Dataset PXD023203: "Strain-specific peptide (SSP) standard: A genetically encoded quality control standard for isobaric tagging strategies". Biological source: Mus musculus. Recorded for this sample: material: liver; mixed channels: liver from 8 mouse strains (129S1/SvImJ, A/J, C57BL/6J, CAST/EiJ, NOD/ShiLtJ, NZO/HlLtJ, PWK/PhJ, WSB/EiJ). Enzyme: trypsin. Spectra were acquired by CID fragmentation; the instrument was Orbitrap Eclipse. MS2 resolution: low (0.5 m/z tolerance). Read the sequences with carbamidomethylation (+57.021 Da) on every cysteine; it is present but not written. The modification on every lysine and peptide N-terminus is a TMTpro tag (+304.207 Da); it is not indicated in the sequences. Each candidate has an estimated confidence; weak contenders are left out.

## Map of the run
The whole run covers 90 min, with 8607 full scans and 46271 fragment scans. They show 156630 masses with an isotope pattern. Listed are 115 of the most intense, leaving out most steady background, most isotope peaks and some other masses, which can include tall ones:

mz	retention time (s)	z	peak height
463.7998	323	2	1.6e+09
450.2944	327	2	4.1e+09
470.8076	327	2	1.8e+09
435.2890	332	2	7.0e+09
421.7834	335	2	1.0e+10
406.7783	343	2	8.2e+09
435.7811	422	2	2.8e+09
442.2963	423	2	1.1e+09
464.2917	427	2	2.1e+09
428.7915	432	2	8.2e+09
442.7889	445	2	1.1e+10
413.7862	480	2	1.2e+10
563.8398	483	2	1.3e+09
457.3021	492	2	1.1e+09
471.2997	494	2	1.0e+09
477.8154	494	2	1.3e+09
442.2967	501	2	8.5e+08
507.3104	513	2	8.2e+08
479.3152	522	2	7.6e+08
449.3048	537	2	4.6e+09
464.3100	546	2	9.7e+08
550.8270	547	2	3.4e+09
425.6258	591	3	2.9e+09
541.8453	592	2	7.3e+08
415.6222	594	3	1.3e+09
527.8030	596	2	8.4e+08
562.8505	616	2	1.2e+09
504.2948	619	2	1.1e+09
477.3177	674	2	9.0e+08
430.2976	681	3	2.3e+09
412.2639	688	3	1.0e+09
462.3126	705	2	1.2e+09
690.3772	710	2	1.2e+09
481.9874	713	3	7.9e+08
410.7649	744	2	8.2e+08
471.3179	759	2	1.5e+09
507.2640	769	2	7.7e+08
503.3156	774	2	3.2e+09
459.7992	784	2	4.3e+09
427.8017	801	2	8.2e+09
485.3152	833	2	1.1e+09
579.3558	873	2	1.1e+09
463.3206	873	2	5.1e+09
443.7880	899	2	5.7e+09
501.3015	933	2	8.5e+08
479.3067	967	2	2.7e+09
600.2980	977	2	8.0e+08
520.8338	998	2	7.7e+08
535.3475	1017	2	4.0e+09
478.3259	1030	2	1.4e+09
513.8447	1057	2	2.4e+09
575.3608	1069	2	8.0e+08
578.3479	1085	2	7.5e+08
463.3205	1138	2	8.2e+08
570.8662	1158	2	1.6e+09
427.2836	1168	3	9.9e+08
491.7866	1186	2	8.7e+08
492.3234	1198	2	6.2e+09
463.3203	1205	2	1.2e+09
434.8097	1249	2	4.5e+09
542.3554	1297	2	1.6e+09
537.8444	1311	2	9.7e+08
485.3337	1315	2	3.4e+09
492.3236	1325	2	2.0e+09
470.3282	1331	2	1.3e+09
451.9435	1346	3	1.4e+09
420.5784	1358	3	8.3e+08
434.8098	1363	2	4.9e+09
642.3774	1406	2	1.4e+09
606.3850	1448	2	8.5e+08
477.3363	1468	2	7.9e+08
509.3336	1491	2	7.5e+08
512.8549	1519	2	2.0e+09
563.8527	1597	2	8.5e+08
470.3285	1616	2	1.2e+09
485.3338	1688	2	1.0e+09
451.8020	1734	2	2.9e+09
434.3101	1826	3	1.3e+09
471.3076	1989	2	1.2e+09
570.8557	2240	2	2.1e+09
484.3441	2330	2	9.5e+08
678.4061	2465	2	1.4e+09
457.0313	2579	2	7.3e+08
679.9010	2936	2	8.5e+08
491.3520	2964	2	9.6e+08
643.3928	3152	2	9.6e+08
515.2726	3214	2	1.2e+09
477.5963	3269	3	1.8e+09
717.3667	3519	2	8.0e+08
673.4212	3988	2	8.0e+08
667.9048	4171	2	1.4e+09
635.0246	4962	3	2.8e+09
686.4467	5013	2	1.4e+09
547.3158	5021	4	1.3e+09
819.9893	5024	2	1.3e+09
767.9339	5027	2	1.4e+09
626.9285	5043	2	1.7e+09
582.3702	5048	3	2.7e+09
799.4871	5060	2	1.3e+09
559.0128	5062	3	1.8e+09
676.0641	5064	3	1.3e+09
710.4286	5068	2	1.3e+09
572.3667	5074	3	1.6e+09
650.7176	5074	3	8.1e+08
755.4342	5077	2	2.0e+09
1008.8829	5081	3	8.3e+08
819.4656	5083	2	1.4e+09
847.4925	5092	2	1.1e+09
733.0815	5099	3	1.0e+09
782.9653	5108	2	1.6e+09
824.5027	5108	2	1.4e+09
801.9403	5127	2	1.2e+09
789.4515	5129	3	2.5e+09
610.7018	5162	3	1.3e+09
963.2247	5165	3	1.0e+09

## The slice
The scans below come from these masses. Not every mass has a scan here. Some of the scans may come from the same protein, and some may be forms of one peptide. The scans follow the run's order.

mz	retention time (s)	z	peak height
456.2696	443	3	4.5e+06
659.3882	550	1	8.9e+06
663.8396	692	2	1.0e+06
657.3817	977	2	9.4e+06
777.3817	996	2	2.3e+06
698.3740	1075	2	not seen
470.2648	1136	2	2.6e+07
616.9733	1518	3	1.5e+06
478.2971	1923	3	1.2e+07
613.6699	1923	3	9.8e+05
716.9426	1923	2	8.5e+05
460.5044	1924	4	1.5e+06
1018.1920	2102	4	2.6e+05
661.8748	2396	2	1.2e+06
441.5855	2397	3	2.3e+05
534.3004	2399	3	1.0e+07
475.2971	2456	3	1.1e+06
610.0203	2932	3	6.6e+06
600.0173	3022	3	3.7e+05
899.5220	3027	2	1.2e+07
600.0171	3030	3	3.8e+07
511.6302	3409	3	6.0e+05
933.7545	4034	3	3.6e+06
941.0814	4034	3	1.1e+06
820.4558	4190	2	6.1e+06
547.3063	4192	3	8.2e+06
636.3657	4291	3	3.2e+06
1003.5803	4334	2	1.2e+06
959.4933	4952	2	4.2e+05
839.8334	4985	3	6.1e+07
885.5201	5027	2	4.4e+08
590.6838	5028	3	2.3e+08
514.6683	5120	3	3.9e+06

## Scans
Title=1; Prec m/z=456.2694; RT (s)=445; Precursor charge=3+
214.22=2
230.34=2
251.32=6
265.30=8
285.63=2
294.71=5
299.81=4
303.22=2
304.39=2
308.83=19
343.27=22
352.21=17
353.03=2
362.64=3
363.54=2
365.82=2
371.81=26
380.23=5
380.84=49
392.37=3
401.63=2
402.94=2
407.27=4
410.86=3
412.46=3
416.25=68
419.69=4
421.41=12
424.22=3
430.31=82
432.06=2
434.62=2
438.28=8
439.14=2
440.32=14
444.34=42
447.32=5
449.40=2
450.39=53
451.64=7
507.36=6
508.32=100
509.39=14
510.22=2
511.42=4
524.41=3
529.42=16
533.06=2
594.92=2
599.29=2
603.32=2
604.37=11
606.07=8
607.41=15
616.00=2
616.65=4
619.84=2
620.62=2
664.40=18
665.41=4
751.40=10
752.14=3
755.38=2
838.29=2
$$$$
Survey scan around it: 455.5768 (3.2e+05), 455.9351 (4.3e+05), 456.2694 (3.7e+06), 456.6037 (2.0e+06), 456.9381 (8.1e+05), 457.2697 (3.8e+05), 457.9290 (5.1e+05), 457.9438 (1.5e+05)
Ions assigned: 508.32: y2+ +GK; 607.41: y3+ +V; 664.40: y4+ +G; 751.40: y5+ +S; 419.69: y6++ +S; 392.37: b1+ +S; 529.42: b2+ +H; 265.30: b2++; 308.83: b3++ +S; 352.21: b4++ +S; 380.84: b5++ +G; 430.31: b6++ +V; 343.27: b4-H2O++; 371.81: b5-H2O++; 421.41: b6-H2O++; 450.39: precursor-H2O+++; 509.39: y2+ 13C; 665.41: y4+ 13C
Best candidate: SHSSGVGK
Posterior probability: 99%
Close rivals: nothing close
Source protein: Histidine ammonia-lyase (Hal, P35492)

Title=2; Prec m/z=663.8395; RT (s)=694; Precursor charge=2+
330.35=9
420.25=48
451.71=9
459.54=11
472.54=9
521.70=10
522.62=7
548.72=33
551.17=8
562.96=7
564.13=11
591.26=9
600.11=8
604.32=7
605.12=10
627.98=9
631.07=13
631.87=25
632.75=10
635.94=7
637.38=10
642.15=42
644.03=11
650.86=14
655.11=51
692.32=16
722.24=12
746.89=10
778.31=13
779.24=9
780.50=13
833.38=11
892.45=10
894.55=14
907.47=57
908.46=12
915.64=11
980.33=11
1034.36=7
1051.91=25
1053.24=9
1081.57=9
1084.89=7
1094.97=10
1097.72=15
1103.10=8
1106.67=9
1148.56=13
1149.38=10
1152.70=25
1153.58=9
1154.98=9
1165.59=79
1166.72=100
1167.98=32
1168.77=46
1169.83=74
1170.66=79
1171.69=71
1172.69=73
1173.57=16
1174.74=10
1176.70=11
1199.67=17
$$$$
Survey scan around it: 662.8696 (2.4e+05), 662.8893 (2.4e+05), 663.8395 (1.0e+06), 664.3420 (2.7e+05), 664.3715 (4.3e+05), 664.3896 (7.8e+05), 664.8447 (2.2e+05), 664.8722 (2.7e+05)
Ions assigned: 551.17: y5+; 722.24: y7+ +GN; 907.47: y9+ +AN; 420.25: b1+ +D; 833.38: b6+; 1152.70: b9+ +FAT; 1034.36: b8-NH3+; 655.11: precursor-H2O++; 908.46: y9+ 13C; 1153.58: b9+ 13C
Best candidate: DANGNGFATR
Posterior probability: 99%
Close rivals: nothing close
Source protein: a variant or close relative of Small ribosomal subunit protein eS4 (Rps4x, P62702)

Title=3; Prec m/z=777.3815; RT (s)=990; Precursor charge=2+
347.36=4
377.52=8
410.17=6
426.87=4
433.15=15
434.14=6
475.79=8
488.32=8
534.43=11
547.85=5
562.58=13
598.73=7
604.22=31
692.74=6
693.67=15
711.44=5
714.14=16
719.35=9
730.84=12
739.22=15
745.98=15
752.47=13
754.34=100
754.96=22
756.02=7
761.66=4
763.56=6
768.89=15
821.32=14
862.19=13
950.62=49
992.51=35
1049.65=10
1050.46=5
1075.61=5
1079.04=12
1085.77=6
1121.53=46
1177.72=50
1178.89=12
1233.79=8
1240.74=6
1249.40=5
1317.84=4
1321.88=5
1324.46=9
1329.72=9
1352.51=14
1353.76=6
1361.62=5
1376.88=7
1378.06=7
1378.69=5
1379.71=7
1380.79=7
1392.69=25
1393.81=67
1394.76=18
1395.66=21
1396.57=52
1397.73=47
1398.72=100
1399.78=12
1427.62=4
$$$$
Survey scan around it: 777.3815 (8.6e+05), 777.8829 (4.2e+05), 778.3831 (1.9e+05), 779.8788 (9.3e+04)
Ions assigned: 604.22: y5+; 992.51: y8+ +MQE; 1121.53: y9+ +E; 433.15: b1+ +Q; 562.58: b2+ +E; 693.67: b3+ +M; 821.32: b4+ +Q; 950.62: b5+ +E; 1049.65: b6+ +V; 1177.72: b7+ +Q; 1379.71: b9+ +SS(+27.99); 1361.62: b9-H2O+; 534.43: a2+; 434.14: b1+ 13C; 1050.46: b6+ 13C; 1178.89: b7+ 13C; 1380.79: b9+ 13C
Best candidate: QEMQEVQSS(+27.99)R
Posterior probability: 45%
Close rivals: QEMQEVQS(+27.99)SR (confidence 45%)
Same sequence; the site is what is uncertain.
Source protein: Heterogeneous nuclear ribonucleoproteins A2/B1 (Hnrnpa2b1, O88569)

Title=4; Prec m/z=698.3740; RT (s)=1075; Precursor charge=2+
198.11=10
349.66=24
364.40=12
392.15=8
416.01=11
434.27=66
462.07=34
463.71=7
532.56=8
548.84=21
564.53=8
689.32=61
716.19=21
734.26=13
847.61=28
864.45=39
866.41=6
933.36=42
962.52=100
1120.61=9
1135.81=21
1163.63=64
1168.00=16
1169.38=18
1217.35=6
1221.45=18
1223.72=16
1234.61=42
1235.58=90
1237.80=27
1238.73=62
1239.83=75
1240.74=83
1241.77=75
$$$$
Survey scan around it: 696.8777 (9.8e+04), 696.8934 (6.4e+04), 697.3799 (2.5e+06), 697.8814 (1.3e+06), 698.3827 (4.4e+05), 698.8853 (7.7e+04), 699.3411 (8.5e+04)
Ions assigned: 434.27: y4+; 933.36: y9+; 392.15: b1+ +S; 734.26: b5+; 847.61: b6+ +L; 962.52: b7+ +D; 1120.61: b9+ +SA; 1221.45: b10+ +T; 416.01: y4-H2O+; 716.19: b5-H2O+; 364.40: a1+; 689.32: precursor-H2O++
Best candidate: SAPSSLDSATR
Posterior probability: 99%
Close rivals: nothing close
Source protein: Serine/threonine-protein phosphatase 6 regulatory subunit 1 (Ppp6r1, Q7TSI3)

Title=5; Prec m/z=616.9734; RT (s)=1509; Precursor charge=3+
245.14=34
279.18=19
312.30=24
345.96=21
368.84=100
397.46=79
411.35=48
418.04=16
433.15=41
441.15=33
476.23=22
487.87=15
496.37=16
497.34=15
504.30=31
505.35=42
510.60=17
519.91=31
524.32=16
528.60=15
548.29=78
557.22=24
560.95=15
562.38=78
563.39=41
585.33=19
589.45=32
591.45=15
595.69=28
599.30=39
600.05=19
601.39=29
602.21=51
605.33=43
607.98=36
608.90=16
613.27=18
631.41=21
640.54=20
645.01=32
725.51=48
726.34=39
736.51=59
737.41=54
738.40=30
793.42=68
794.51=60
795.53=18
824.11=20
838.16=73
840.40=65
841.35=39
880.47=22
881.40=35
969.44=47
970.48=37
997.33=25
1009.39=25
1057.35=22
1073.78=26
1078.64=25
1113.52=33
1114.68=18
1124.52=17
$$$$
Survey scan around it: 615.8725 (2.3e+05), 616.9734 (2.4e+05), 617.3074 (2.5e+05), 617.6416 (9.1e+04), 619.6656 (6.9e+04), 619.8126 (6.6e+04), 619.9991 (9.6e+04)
Ions assigned: 312.30: y2+ +HR; 411.35: y3+ +V; 524.32: y4+ +I; 736.51: y6+ +PS(+27.99); 368.84: y6++; 793.42: y7+ +G; 397.46: y7++; 880.47: y8+ +S; 441.15: y8++; 1009.39: y9+ +E; 505.35: y9++; 1124.52: y10+ +D; 433.15: b1+ +Q; 562.38: b2+ +E; 725.51: b3+ +Y; 840.40: b4+ +D; 969.44: b5+ +E; 1113.52: b7+ +SG; 557.22: b7++; 838.16: b12++; 496.37: y9-H2O++; 519.91: b6-H2O++; 548.29: b7-H2O++; 841.35: b4+ 13C; 970.48: b5+ 13C; 1114.68: b7+ 13C
Best candidate: QEYDESGPS(+27.99)IVHR
Posterior probability: 90%
Close rivals: nothing close
Source protein: Actin, cytoplasmic 2 (Actg1, P63260) (or a close relative)

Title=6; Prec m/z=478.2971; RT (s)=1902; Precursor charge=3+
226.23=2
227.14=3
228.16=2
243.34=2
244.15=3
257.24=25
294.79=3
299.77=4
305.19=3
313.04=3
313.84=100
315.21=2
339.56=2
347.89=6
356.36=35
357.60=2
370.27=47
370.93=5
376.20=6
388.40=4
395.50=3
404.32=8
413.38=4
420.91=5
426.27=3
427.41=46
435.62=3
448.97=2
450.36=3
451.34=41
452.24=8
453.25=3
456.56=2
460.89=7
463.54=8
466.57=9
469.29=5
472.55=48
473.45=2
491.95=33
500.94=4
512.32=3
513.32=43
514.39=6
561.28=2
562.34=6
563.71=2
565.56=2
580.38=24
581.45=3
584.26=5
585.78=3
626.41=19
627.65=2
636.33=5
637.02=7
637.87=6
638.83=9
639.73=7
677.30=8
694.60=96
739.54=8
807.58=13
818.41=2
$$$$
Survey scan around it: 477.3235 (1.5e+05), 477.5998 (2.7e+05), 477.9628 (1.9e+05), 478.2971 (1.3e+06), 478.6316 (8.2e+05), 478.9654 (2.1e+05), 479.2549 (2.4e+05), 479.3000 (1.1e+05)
Ions assigned: 451.34: y1+ +K; 580.38: y2+ +E; 694.60: y3+ +N; 807.58: y4+ +I; 404.32: y4++; 460.89: y5++ +L; 376.20: b1+ +A; 513.32: b2+ +H; 257.24: b2++; 626.41: b3+ +L; 313.84: b3++; 739.54: b4+ +I; 370.27: b4++; 427.41: b5++ +N; 491.95: b6++ +E; 562.34: y2-H2O+; 472.55: precursor-H2O+++; 452.24: y1+ 13C; 514.39: b2+ 13C; 581.45: y2+ 13C
Best candidate: AHLINEK
Posterior probability: 99%
Close rivals: nothing close
Source protein: Major urinary protein 11 (Mup11, P04938) (or a close relative)

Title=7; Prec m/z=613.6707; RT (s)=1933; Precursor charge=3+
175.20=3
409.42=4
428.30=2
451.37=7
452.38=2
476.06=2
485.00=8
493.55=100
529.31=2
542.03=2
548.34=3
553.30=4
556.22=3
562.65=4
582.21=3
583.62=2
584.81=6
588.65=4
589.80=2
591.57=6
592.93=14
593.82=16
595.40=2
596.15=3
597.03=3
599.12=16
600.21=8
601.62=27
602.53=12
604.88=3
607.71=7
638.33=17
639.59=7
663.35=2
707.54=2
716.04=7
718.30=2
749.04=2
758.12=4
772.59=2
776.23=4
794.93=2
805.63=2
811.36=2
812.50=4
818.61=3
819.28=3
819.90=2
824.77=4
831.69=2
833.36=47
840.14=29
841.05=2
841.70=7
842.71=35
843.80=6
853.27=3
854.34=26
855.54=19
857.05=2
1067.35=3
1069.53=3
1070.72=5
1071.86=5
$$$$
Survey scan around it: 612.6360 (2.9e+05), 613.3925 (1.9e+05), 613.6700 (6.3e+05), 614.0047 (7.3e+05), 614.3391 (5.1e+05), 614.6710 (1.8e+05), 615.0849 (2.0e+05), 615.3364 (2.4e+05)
Ions assigned: 175.20: y1+ +R; 493.55: y8++; 601.62: y10++ +TD; 638.33: b3+ +AFD; 854.34: b5+ +TD; 716.04: b10++; 833.36: b12++ +PH; 548.34: y4-NH3+
Best candidate: AFDTDIHAVRPHR
Posterior probability: 85%
Close rivals: other (confidence 15%)
Source protein: Histidine ammonia-lyase (Hal, P35492)

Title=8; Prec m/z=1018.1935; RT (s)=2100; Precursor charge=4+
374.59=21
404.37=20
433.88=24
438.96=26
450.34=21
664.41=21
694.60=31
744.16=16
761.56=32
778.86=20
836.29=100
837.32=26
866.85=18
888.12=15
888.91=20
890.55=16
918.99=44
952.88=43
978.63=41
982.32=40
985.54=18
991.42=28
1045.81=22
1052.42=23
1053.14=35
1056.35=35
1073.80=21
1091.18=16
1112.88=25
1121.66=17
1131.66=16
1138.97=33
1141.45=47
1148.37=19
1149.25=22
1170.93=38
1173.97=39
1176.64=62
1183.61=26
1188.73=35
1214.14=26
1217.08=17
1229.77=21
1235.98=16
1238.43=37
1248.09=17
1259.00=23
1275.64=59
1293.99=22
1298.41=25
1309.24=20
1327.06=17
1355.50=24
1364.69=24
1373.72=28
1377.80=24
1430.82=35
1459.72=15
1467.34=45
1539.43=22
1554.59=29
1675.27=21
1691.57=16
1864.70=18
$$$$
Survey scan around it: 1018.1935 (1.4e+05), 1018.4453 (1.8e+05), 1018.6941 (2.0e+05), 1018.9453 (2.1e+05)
Ions assigned: 836.29: y5+; 778.86: y12++; 888.12: y14++ +MS; 1173.97: y19++; 404.37: b6++; 1052.42: b9+ +SAS; 991.42: b17++; 1148.37: b20++ +QGE; 1214.14: b21++ +M; 982.32: b17-H2O++; 1238.43: y9+ or y20++; 837.32: y5+ 13C
Best candidate: EGGGDSSASSPTEEEQEQGEMSACSDEGTAQEGK
Posterior probability: 90%
Close rivals: nothing close
Source protein: MARCKS-related protein (Marcksl1, P28667)

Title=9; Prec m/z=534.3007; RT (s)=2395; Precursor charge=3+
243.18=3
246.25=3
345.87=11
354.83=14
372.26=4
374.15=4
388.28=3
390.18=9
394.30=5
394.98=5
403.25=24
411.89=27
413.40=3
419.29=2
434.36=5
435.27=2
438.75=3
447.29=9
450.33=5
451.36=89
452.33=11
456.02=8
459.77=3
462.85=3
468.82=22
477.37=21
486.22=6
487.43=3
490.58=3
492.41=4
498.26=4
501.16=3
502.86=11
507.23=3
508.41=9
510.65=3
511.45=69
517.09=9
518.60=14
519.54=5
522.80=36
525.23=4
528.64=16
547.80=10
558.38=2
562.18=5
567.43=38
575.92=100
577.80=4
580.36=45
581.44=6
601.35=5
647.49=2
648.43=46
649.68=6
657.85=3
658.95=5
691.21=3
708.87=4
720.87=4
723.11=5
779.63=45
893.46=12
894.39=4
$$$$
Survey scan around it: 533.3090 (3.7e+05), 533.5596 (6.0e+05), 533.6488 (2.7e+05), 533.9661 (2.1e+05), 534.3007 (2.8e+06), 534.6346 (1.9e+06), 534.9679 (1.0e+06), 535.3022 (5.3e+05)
Ions assigned: none
Best candidate: unassigned

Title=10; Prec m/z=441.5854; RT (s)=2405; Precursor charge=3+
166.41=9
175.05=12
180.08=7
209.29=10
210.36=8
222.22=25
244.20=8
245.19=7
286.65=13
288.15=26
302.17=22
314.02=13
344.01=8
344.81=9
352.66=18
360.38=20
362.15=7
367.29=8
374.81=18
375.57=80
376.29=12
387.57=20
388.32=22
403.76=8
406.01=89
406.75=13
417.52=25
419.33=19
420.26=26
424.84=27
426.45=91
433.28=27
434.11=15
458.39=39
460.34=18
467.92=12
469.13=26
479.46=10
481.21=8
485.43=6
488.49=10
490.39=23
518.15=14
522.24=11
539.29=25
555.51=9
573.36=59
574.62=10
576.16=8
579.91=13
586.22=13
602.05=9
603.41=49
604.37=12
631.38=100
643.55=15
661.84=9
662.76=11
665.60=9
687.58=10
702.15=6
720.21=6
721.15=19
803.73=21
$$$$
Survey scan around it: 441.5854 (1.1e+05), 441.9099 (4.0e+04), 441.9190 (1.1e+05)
Ions assigned: 175.05: y1+ +R; 288.15: y2+ +I; 458.39: y4+ +AV; 573.36: y5+ +D; 417.52: y7++ +IM(+15.99); 481.21: y8++ +Q; 362.15: b1+ +G; 490.39: b2+ +Q; 603.41: b3+ +I; 375.57: b4++ +M(+15.99); 433.28: b5++ +D; 604.37: b3+ 13C
Best candidate: GQIM(+15.99)DAVIR
Posterior probability: 99%
Close rivals: nothing close
Source protein: Catechol O-methyltransferase (Comt, O88587)

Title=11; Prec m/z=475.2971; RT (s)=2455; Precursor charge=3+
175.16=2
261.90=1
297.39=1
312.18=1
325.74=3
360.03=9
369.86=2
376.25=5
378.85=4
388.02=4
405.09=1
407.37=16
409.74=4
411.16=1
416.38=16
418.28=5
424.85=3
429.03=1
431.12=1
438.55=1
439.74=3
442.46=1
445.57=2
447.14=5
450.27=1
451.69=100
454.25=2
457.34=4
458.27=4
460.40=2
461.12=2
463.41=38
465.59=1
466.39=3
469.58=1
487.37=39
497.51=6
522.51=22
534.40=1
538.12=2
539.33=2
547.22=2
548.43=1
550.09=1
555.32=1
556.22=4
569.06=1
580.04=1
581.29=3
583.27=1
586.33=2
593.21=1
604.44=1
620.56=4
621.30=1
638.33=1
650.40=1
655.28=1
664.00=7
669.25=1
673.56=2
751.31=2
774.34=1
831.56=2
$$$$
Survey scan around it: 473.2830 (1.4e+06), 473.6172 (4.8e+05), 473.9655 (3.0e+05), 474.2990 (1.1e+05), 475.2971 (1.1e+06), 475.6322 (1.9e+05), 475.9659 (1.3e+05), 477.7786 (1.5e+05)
Ions assigned: 522.51: y2+ +AK; 325.74: y4++ +GA; 418.28: b1+ +I; 586.33: b3+ +PA; 388.02: b5++ +ST; 416.38: b6++ +G; 497.51: b2-H2O+; 378.85: b5-H2O++; 407.37: b6-H2O++; 451.69: b7++ or y1+; 487.37: b8++ or a2+
Best candidate: IPASTGAAK
Posterior probability: 99%
Close rivals: nothing close
Source protein: Glyceraldehyde-3-phosphate dehydrogenase (Gapdh, P16858)

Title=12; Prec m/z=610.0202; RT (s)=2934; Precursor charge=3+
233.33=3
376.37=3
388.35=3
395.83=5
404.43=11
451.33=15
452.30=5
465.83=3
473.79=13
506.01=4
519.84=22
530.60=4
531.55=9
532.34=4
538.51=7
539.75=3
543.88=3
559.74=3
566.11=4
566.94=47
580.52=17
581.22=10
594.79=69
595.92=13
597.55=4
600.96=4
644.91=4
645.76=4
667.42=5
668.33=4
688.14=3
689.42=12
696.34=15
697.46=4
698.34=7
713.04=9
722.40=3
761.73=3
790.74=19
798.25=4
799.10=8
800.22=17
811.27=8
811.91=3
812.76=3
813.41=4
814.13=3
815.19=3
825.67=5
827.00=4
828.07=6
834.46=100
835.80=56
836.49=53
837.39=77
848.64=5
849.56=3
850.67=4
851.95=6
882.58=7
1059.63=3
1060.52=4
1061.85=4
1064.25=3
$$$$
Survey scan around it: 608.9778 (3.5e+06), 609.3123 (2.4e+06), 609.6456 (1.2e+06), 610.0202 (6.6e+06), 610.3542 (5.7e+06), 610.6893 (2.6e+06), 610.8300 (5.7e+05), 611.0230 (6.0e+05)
Ions assigned: 451.33: y1+ +K; 580.52: y2+ +T(+27.99); 790.74: y4+ +PL; 473.79: y5++ +R; 538.51: y6++ +E; 566.94: y7++ +G; 713.04: y9++ +YE; 404.43: b1+ +V; 696.34: b3+ +YE; 882.58: b5+ +GE; 519.84: b6++ +R; 689.42: b9++ +PLT(+27.99); 376.37: a1+; 452.30: y1+ 13C; 697.46: b3+ 13C
Best candidate: VYEGERPLT(+27.99)K
Posterior probability: 90%
Close rivals: nothing close
Source protein: Endoplasmic reticulum chaperone BiP (Hspa5, P20029)

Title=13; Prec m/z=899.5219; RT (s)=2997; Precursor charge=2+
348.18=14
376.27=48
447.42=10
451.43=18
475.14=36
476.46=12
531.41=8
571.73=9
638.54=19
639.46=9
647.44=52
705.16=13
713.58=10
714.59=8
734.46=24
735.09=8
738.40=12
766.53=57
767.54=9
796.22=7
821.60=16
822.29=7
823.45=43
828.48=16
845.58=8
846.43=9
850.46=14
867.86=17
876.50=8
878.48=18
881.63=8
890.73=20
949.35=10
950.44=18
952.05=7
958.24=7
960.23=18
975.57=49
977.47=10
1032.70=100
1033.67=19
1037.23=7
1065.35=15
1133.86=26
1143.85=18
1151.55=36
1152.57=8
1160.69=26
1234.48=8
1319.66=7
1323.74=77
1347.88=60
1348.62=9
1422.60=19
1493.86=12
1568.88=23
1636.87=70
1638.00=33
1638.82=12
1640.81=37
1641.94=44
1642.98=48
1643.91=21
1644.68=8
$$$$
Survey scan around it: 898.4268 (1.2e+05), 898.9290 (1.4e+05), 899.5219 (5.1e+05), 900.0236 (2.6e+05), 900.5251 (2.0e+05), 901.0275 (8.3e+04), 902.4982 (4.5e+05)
Ions assigned: 451.43: y1+ +K; 647.44: y3+ +PV; 734.46: y4+ +S; 821.60: y5+ +S; 878.48: y6+ +G; 975.57: y7+ +P; 1032.70: y8+ +G; 1160.69: y9+ +Q; 1323.74: y10+ +Y; 376.27: b1+ +A; 475.14: b2+ +V; 766.53: b4+ +YQ; 823.45: b5+ +G; 977.47: b7+ +PG; 1151.55: b9+ +SS; 1347.88: b11+ +PV; 348.18: a1+; 447.42: a2+; 738.40: a4+; 1319.66: a11+; 890.73: precursor-H2O++; 767.54: b4+ 13C; 1033.67: y8+ 13C; 1152.57: b9+ 13C
Best candidate: AVYQGPGSSPVK
Posterior probability: 99%
Close rivals: nothing close
Source protein: Catechol O-methyltransferase (Comt, O88587)

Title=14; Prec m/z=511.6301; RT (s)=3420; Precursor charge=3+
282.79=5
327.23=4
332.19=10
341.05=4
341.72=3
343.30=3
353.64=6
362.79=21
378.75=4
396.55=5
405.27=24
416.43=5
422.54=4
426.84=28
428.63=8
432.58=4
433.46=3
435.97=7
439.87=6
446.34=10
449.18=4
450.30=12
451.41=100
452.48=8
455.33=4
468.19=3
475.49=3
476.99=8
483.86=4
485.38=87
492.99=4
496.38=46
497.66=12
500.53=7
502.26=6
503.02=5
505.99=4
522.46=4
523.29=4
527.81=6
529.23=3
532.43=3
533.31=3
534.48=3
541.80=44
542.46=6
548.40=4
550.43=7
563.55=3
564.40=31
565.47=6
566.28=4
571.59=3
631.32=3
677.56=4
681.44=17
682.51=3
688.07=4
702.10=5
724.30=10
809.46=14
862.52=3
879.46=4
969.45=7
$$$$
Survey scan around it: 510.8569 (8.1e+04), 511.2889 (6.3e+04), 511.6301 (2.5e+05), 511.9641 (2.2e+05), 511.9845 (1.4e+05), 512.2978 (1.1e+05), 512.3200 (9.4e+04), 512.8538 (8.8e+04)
Ions assigned: 451.41: y1+ +K; 564.40: y2+ +L; 724.30: y3+ +C; 362.79: y3++; 426.84: y4++ +Q; 681.44: b3+ +QTF; 809.46: b4+ +Q; 969.45: b5+ +C; 485.38: b5++; 541.80: b6++ +L; 405.27: a1+ or b4++; 452.48: y1+ 13C; 565.47: y2+ 13C; 682.51: b3+ 13C
Best candidate: QTFQCLK
Posterior probability: 99%
Close rivals: nothing close
Source protein: Leucine--tRNA ligase, cytoplasmic (Lars1, Q8BMJ2)

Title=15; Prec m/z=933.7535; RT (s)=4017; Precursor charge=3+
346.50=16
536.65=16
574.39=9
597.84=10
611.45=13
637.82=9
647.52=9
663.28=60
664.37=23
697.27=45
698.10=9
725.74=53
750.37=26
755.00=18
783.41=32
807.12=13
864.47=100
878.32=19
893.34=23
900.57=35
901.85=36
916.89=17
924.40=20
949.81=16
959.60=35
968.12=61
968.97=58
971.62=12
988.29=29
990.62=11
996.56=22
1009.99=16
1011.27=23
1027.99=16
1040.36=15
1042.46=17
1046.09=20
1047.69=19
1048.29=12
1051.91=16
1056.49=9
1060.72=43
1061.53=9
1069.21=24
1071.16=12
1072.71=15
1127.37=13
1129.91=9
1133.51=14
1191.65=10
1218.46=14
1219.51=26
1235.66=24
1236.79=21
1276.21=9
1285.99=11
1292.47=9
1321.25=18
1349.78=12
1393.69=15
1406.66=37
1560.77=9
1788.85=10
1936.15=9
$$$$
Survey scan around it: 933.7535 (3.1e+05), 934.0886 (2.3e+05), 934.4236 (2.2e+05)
Ions assigned: 663.28: y7+; 750.37: y8+ +S; 864.47: y10+ +GG; 1011.27: y11+ +F; 1393.69: y16+; 697.27: y16++; 725.74: y17++ +G; 893.34: y21++; 949.81: y22++ +N; 1219.51: y27++; 1072.71: b8+; 1235.66: b9+ +Y; 1292.47: b10+ +G; 1349.78: b11+ +G; 1406.66: b12+ +G; 1560.77: b14+ +PG; 1788.85: b17+ +GGN; 968.12: b18++ +F; 1069.21: b21++ +GGS; 611.45: y14-H2O++; 959.60: b18-H2O++; 1218.46: b9-NH3+ or b24-H2O++; 664.37: y7+ 13C; 1236.79: b9+ 13C
Best candidate: GFGDGYNGYGGGPGGGNFGGSPGYGGGR
Posterior probability: 99%
Close rivals: nothing close
Source protein: Heterogeneous nuclear ribonucleoproteins A2/B1 (Hnrnpa2b1, O88569)

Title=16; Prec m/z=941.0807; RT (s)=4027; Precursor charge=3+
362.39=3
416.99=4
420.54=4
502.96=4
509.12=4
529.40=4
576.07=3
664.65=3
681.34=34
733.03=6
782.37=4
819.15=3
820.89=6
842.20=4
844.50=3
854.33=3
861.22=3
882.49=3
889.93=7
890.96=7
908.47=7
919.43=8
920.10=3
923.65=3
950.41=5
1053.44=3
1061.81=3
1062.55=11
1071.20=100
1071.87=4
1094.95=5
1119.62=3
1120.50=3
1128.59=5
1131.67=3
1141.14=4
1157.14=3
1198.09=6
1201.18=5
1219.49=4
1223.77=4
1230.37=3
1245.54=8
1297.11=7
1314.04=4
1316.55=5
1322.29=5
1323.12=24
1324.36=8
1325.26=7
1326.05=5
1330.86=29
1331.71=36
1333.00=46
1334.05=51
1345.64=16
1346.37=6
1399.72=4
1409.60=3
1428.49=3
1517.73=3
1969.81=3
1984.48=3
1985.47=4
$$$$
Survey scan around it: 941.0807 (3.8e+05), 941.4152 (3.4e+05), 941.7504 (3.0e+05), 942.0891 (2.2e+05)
Ions assigned: none
Best candidate: unassigned

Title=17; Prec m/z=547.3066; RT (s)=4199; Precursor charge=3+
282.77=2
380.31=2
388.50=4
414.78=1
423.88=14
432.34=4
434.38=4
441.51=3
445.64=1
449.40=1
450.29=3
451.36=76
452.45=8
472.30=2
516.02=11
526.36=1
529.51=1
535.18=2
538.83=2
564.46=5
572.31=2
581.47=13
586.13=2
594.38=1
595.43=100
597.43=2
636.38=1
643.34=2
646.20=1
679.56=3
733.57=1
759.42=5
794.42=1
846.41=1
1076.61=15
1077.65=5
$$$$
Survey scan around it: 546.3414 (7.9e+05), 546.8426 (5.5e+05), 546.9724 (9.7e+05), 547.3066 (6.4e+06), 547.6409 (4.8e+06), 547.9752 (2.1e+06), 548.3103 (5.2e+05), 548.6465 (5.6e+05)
Ions assigned: 451.36: y1+ +K; 564.46: y2+ +I; 282.77: y2++; 679.56: y3+ +D; 441.51: y5++ +SS(+27.99); 759.42: b4+; 423.88: b5++ +S; 1076.61: b7+ +S(+27.99)D; 538.83: b7++; 595.43: b8++ +I; 432.34: y5-H2O++; 452.45: y1+ 13C; 1077.65: b7+ 13C
Best candidate: EPDLSS(+27.99)DIK
Posterior probability: 90%
Close rivals: nothing close
Source protein: Major urinary protein 11 (Mup11, P04938) (or a close relative)

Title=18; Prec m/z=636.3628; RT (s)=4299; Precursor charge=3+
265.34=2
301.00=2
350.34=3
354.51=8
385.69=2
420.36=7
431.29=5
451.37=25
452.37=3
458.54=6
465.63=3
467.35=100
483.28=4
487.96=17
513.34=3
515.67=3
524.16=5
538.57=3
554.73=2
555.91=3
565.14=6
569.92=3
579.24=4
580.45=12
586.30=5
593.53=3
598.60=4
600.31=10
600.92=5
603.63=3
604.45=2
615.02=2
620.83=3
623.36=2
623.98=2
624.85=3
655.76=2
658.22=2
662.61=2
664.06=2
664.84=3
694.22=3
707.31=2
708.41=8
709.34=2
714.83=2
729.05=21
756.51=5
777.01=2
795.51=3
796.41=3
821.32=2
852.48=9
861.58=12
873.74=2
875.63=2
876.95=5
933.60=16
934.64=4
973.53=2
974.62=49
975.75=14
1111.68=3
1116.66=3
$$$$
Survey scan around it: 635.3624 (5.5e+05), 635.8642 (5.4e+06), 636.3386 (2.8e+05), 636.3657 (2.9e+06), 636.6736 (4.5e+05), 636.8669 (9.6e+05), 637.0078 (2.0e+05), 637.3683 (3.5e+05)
Ions assigned: 451.37: y1+ +K; 580.45: y2+ +E; 708.41: y3+ +Q; 933.60: y6+ +PGA; 467.35: y6++; 861.58: b5+; 974.62: b6+ +L; 487.96: b6++; 600.31: b9++ +PGA; 729.05: b11++ +QE; 452.37: y1+ 13C; 709.34: y3+ 13C; 934.64: y6+ 13C; 975.75: b6+ 13C
Best candidate: AELDQLPGAQEK
Posterior probability: 90%
Close rivals: nothing close
Source protein: Broad substrate specificity ATP-binding cassette transporter ABCG2 (Abcg2, Q7TMS5)

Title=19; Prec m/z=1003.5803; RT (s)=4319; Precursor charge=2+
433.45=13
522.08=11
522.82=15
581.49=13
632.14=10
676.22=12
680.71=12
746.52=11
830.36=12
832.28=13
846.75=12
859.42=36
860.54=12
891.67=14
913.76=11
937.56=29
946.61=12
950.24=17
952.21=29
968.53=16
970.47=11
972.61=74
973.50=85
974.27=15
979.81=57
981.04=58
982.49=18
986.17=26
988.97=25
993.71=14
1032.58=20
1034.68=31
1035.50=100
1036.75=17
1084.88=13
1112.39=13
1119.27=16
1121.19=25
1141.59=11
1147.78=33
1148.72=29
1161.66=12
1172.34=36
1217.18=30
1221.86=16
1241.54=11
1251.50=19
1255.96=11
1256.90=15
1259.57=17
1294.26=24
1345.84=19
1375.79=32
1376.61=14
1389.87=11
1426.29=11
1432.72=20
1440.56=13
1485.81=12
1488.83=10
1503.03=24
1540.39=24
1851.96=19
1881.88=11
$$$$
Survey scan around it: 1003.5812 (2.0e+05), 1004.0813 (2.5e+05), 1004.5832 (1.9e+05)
Ions assigned: 937.56: y7+; 1034.68: y8+ +P; 1147.78: y9+ +I; 1503.03: y12+ +QNI; 746.52: b5+; 859.42: b6+ +I; 972.61: b7+ +I; 433.45: b2+ or y1-H2O+; 860.54: b6+ 13C; 1148.72: y9+ 13C
Best candidate: GAAQNIIPAS(+27.99)TGAAK
Posterior probability: 75%
Close rivals: GAAQNIIPAST(+27.99)GAAK (confidence 10%); other (confidence 15%)
Same sequence; the site is what is uncertain.
Source protein: Glyceraldehyde-3-phosphate dehydrogenase (Gapdh, P16858)

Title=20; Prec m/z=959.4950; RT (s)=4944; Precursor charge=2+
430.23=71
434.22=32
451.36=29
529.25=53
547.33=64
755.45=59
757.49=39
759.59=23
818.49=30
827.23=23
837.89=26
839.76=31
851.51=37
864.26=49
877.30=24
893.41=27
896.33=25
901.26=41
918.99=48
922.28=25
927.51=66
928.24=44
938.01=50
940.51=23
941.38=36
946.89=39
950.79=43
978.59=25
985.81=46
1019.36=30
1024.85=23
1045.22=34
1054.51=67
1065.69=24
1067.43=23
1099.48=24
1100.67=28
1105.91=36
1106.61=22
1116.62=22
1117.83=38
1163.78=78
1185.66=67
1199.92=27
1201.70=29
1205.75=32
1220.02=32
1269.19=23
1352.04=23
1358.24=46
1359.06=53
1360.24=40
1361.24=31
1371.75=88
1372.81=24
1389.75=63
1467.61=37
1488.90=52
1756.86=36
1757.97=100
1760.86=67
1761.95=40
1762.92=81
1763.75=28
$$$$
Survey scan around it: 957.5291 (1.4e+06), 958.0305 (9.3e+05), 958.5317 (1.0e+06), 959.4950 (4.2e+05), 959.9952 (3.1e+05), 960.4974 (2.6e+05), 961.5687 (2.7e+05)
Ions assigned: 430.23: y4+; 529.25: y5+ +V; 755.45: y7+ +PE; 940.51: y9+ +GQ; 1054.51: y10+ +N; 1185.66: y11+ +M; 1371.75: y12+ +W; 434.22: b1+ +E; 547.33: b2+ +I; 864.26: b4+ +WM; 978.59: b5+ +N; 1163.78: b7+ +GQ; 1389.75: b9+ +PE; 1488.90: b10+ +V; 950.79: precursor-H2O++; 1372.81: y12+ 13C
Best candidate: EIWMNGQPEVPGTR
Posterior probability: 99%
Close rivals: nothing close
Source protein: Protein eva-1 homolog A (Eva1a, Q91WM6)

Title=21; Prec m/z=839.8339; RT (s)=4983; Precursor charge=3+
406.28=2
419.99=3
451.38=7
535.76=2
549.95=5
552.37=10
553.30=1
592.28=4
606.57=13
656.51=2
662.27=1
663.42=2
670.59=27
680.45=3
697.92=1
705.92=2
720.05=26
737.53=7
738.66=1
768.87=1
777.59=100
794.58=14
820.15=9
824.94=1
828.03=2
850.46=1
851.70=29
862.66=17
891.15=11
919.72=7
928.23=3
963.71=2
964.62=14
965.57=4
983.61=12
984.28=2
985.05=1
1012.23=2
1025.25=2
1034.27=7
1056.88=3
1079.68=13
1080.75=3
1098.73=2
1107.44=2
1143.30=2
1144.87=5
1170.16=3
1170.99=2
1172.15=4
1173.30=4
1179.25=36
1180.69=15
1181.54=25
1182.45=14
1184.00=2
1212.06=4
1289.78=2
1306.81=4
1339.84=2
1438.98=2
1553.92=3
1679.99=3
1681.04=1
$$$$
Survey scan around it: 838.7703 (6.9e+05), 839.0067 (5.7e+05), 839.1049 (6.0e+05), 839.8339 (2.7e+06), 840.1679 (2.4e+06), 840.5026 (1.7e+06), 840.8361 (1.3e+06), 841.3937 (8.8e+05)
Ions assigned: 451.38: y1+ +K; 552.37: y2+ +T; 680.45: y3+ +Q; 737.53: y4+ +G; 794.58: y5+ +G; 851.70: y6+ +G; 964.62: y7+ +I; 1079.68: y8+ +D; 1306.81: y10+ +QV; 1679.99: y13+ +PYI; 1056.88: y14++ +K; 419.99: b2++ +TK; 1098.73: b4+ +PY; 549.95: b4++; 606.57: b5++ +I; 1339.84: b6+ +Q; 670.59: b6++; 1438.98: b7+ +V; 720.05: b7++; 1553.92: b8+ +D; 777.59: b8++; 862.66: b10++ +IG; 891.15: b11++ +G; 919.72: b12++ +G; 983.61: b13++ +Q; 1034.27: b14++ +T; 663.42: y3-NH3+; 1289.78: y10-NH3+; 553.30: y2+ 13C; 738.66: y4+ 13C; 965.57: y7+ 13C; 1681.04: y13+ 13C
Best candidate: TKPYIQVDIGGGQTK
Posterior probability: 99%
Close rivals: nothing close
Source protein: Endoplasmic reticulum chaperone BiP (Hspa5, P20029)

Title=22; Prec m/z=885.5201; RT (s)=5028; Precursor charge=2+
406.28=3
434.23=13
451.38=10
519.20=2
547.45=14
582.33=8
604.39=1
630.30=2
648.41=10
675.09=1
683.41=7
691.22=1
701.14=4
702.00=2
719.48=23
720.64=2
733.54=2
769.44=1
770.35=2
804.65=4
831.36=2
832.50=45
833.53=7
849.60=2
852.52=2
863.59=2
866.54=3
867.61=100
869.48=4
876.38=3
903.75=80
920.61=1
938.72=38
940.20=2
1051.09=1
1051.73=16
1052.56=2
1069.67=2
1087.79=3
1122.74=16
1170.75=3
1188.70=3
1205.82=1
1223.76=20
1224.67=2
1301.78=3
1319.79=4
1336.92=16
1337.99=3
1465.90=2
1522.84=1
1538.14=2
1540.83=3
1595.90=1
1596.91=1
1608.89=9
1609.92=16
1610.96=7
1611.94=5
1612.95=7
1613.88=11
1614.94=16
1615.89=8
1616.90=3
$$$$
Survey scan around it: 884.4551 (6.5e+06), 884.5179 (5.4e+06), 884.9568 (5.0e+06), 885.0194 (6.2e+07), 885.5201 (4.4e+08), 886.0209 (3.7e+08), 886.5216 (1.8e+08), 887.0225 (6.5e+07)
Ions assigned: 451.38: y1+ +K; 582.33: y2+ +M; 683.41: y3+ +T; 770.35: y4+ +S; 867.61: y5+ +P; 938.72: y6+ +A; 1051.73: y7+ +L; 1122.74: y8+ +A; 1223.76: y9+ +T; 1336.92: y10+ +I; 434.23: b1+ +E; 547.45: b2+ +I; 648.41: b3+ +T; 719.48: b4+ +A; 832.50: b5+ +L; 903.75: b6+ +A; 1087.79: b8+ +PS; 1188.70: b9+ +T; 849.60: y5-H2O+; 920.61: y6-H2O+; 1069.67: b8-H2O+; 1170.75: b9-H2O+; 1301.78: b10-H2O+; 406.28: a1+; 804.65: a5+; 720.64: b4+ 13C; 833.53: b5+ 13C; 1052.56: y7+ 13C; 1224.67: y9+ 13C; 1337.99: y10+ 13C
Best candidate: EITALAPSTMK
Posterior probability: 99%
Close rivals: nothing close
Source protein: Actin, cytoplasmic 2 (Actg1, P63260) (or a close relative)

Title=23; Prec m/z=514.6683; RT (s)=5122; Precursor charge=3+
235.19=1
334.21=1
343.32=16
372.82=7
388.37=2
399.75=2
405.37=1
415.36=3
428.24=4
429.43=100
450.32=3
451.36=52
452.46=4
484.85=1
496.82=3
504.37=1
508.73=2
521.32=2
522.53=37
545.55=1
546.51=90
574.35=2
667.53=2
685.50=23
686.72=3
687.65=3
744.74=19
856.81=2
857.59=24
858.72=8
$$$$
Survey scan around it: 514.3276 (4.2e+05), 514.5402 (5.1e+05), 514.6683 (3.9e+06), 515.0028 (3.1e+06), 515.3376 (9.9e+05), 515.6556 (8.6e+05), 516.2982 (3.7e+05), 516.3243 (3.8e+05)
Ions assigned: 451.36: y1+ +K; 522.53: y2+ +A; 685.50: y3+ +Y; 343.32: y3++; 428.24: y5++ +GI; 687.65: b4+; 744.74: b5+ +G; 372.82: b5++; 857.59: b6+ +I; 429.43: b6++; 667.53: y3-H2O+; 546.51: a3+ or b8++; 452.46: y1+ 13C; 858.72: b6+ 13C
Best candidate: GLVLGIYAK
Posterior probability: 99%
Close rivals: nothing close
Source protein: Cytosol aminopeptidase (Lap3, Q9CPY7)

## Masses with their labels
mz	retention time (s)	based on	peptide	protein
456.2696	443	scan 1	SHSSGVGK	Hal
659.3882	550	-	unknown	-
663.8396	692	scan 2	DANGNGFATR	a variant or close relative of Rps4x
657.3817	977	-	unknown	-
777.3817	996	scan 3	QEMQEVQSS(+27.99)R (site uncertain)	Hnrnpa2b1
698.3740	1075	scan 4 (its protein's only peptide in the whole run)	SAPSSLDSATR	Ppp6r1 (rests on one peptide)
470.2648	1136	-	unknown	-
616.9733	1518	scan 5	QEYDESGPS(+27.99)IVHR	Actg1 (or a close relative)
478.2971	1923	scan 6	AHLINEK	Mup11 (or a close relative)
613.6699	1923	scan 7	AFDTDIHAVRPHR	Hal
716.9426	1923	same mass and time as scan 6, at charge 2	AHLINEK	Mup11 (or a close relative)
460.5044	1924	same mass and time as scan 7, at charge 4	AFDTDIHAVRPHR	Hal
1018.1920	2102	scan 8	EGGGDSSASSPTEEEQEQGEMSACSDEGTAQEGK	Marcksl1
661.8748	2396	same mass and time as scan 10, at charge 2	GQIM(+15.99)DAVIR	Comt
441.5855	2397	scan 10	GQIM(+15.99)DAVIR	Comt
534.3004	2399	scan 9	unknown	-
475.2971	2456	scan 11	IPASTGAAK	Gapdh
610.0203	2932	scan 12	VYEGERPLT(+27.99)K	Hspa5
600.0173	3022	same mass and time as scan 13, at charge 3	AVYQGPGSSPVK	Comt
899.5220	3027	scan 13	AVYQGPGSSPVK	Comt
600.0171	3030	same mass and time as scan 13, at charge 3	AVYQGPGSSPVK	Comt
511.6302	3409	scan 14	QTFQCLK	Lars1
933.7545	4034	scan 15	GFGDGYNGYGGGPGGGNFGGSPGYGGGR	Hnrnpa2b1
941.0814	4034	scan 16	unknown	-
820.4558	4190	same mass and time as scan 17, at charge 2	EPDLSS(+27.99)DIK	Mup11 (or a close relative)
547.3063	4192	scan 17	EPDLSS(+27.99)DIK	Mup11 (or a close relative)
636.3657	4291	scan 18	AELDQLPGAQEK	Abcg2
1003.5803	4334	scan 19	GAAQNIIPAS(+27.99)TGAAK (site uncertain)	Gapdh
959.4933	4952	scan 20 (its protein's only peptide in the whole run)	EIWMNGQPEVPGTR	Eva1a (rests on one peptide)
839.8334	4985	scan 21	TKPYIQVDIGGGQTK	Hspa5
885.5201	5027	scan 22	EITALAPSTMK	Actg1 (or a close relative)
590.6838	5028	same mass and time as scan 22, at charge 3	EITALAPSTMK	Actg1 (or a close relative)
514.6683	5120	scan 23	GLVLGIYAK	Lap3

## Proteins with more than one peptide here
- Scans 1 and 7: 2 peptides of Histidine ammonia-lyase (Hal, P35492). These scans cover residues 193-200 and 347-359 of its 657 residues.
- Scans 3 and 15: 2 peptides of Heterogeneous nuclear ribonucleoproteins A2/B1 (Hnrnpa2b1, O88569). These scans cover residues 191-200 and 239-266 of its 353 residues.
- Scans 5 and 22: 2 peptides of Actin, cytoplasmic 2 (Actg1, P63260). These scans cover residues 316-326 and 360-372 of its 375 residues. Each could also come from a close relative.
- Scans 6 and 17: 2 peptides of Major urinary protein 11 (Mup11, P04938). These scans cover residues 122-128 and 142-150 of its 181 residues. Each could also come from a close relative.
- Scans 10 and 13: 2 peptides of Catechol O-methyltransferase (Comt, O88587). These scans cover residues 90-98 and 253-264 of its 265 residues.
- Scans 11 and 19: 2 peptides of Glyceraldehyde-3-phosphate dehydrogenase (Gapdh, P16858). These scans cover residues 199-213 of its 333 residues.
- Scans 12 and 21: 2 peptides of Endoplasmic reticulum chaperone BiP (Hspa5, P20029). These scans cover residues 125-139 and 466-475 of its 655 residues.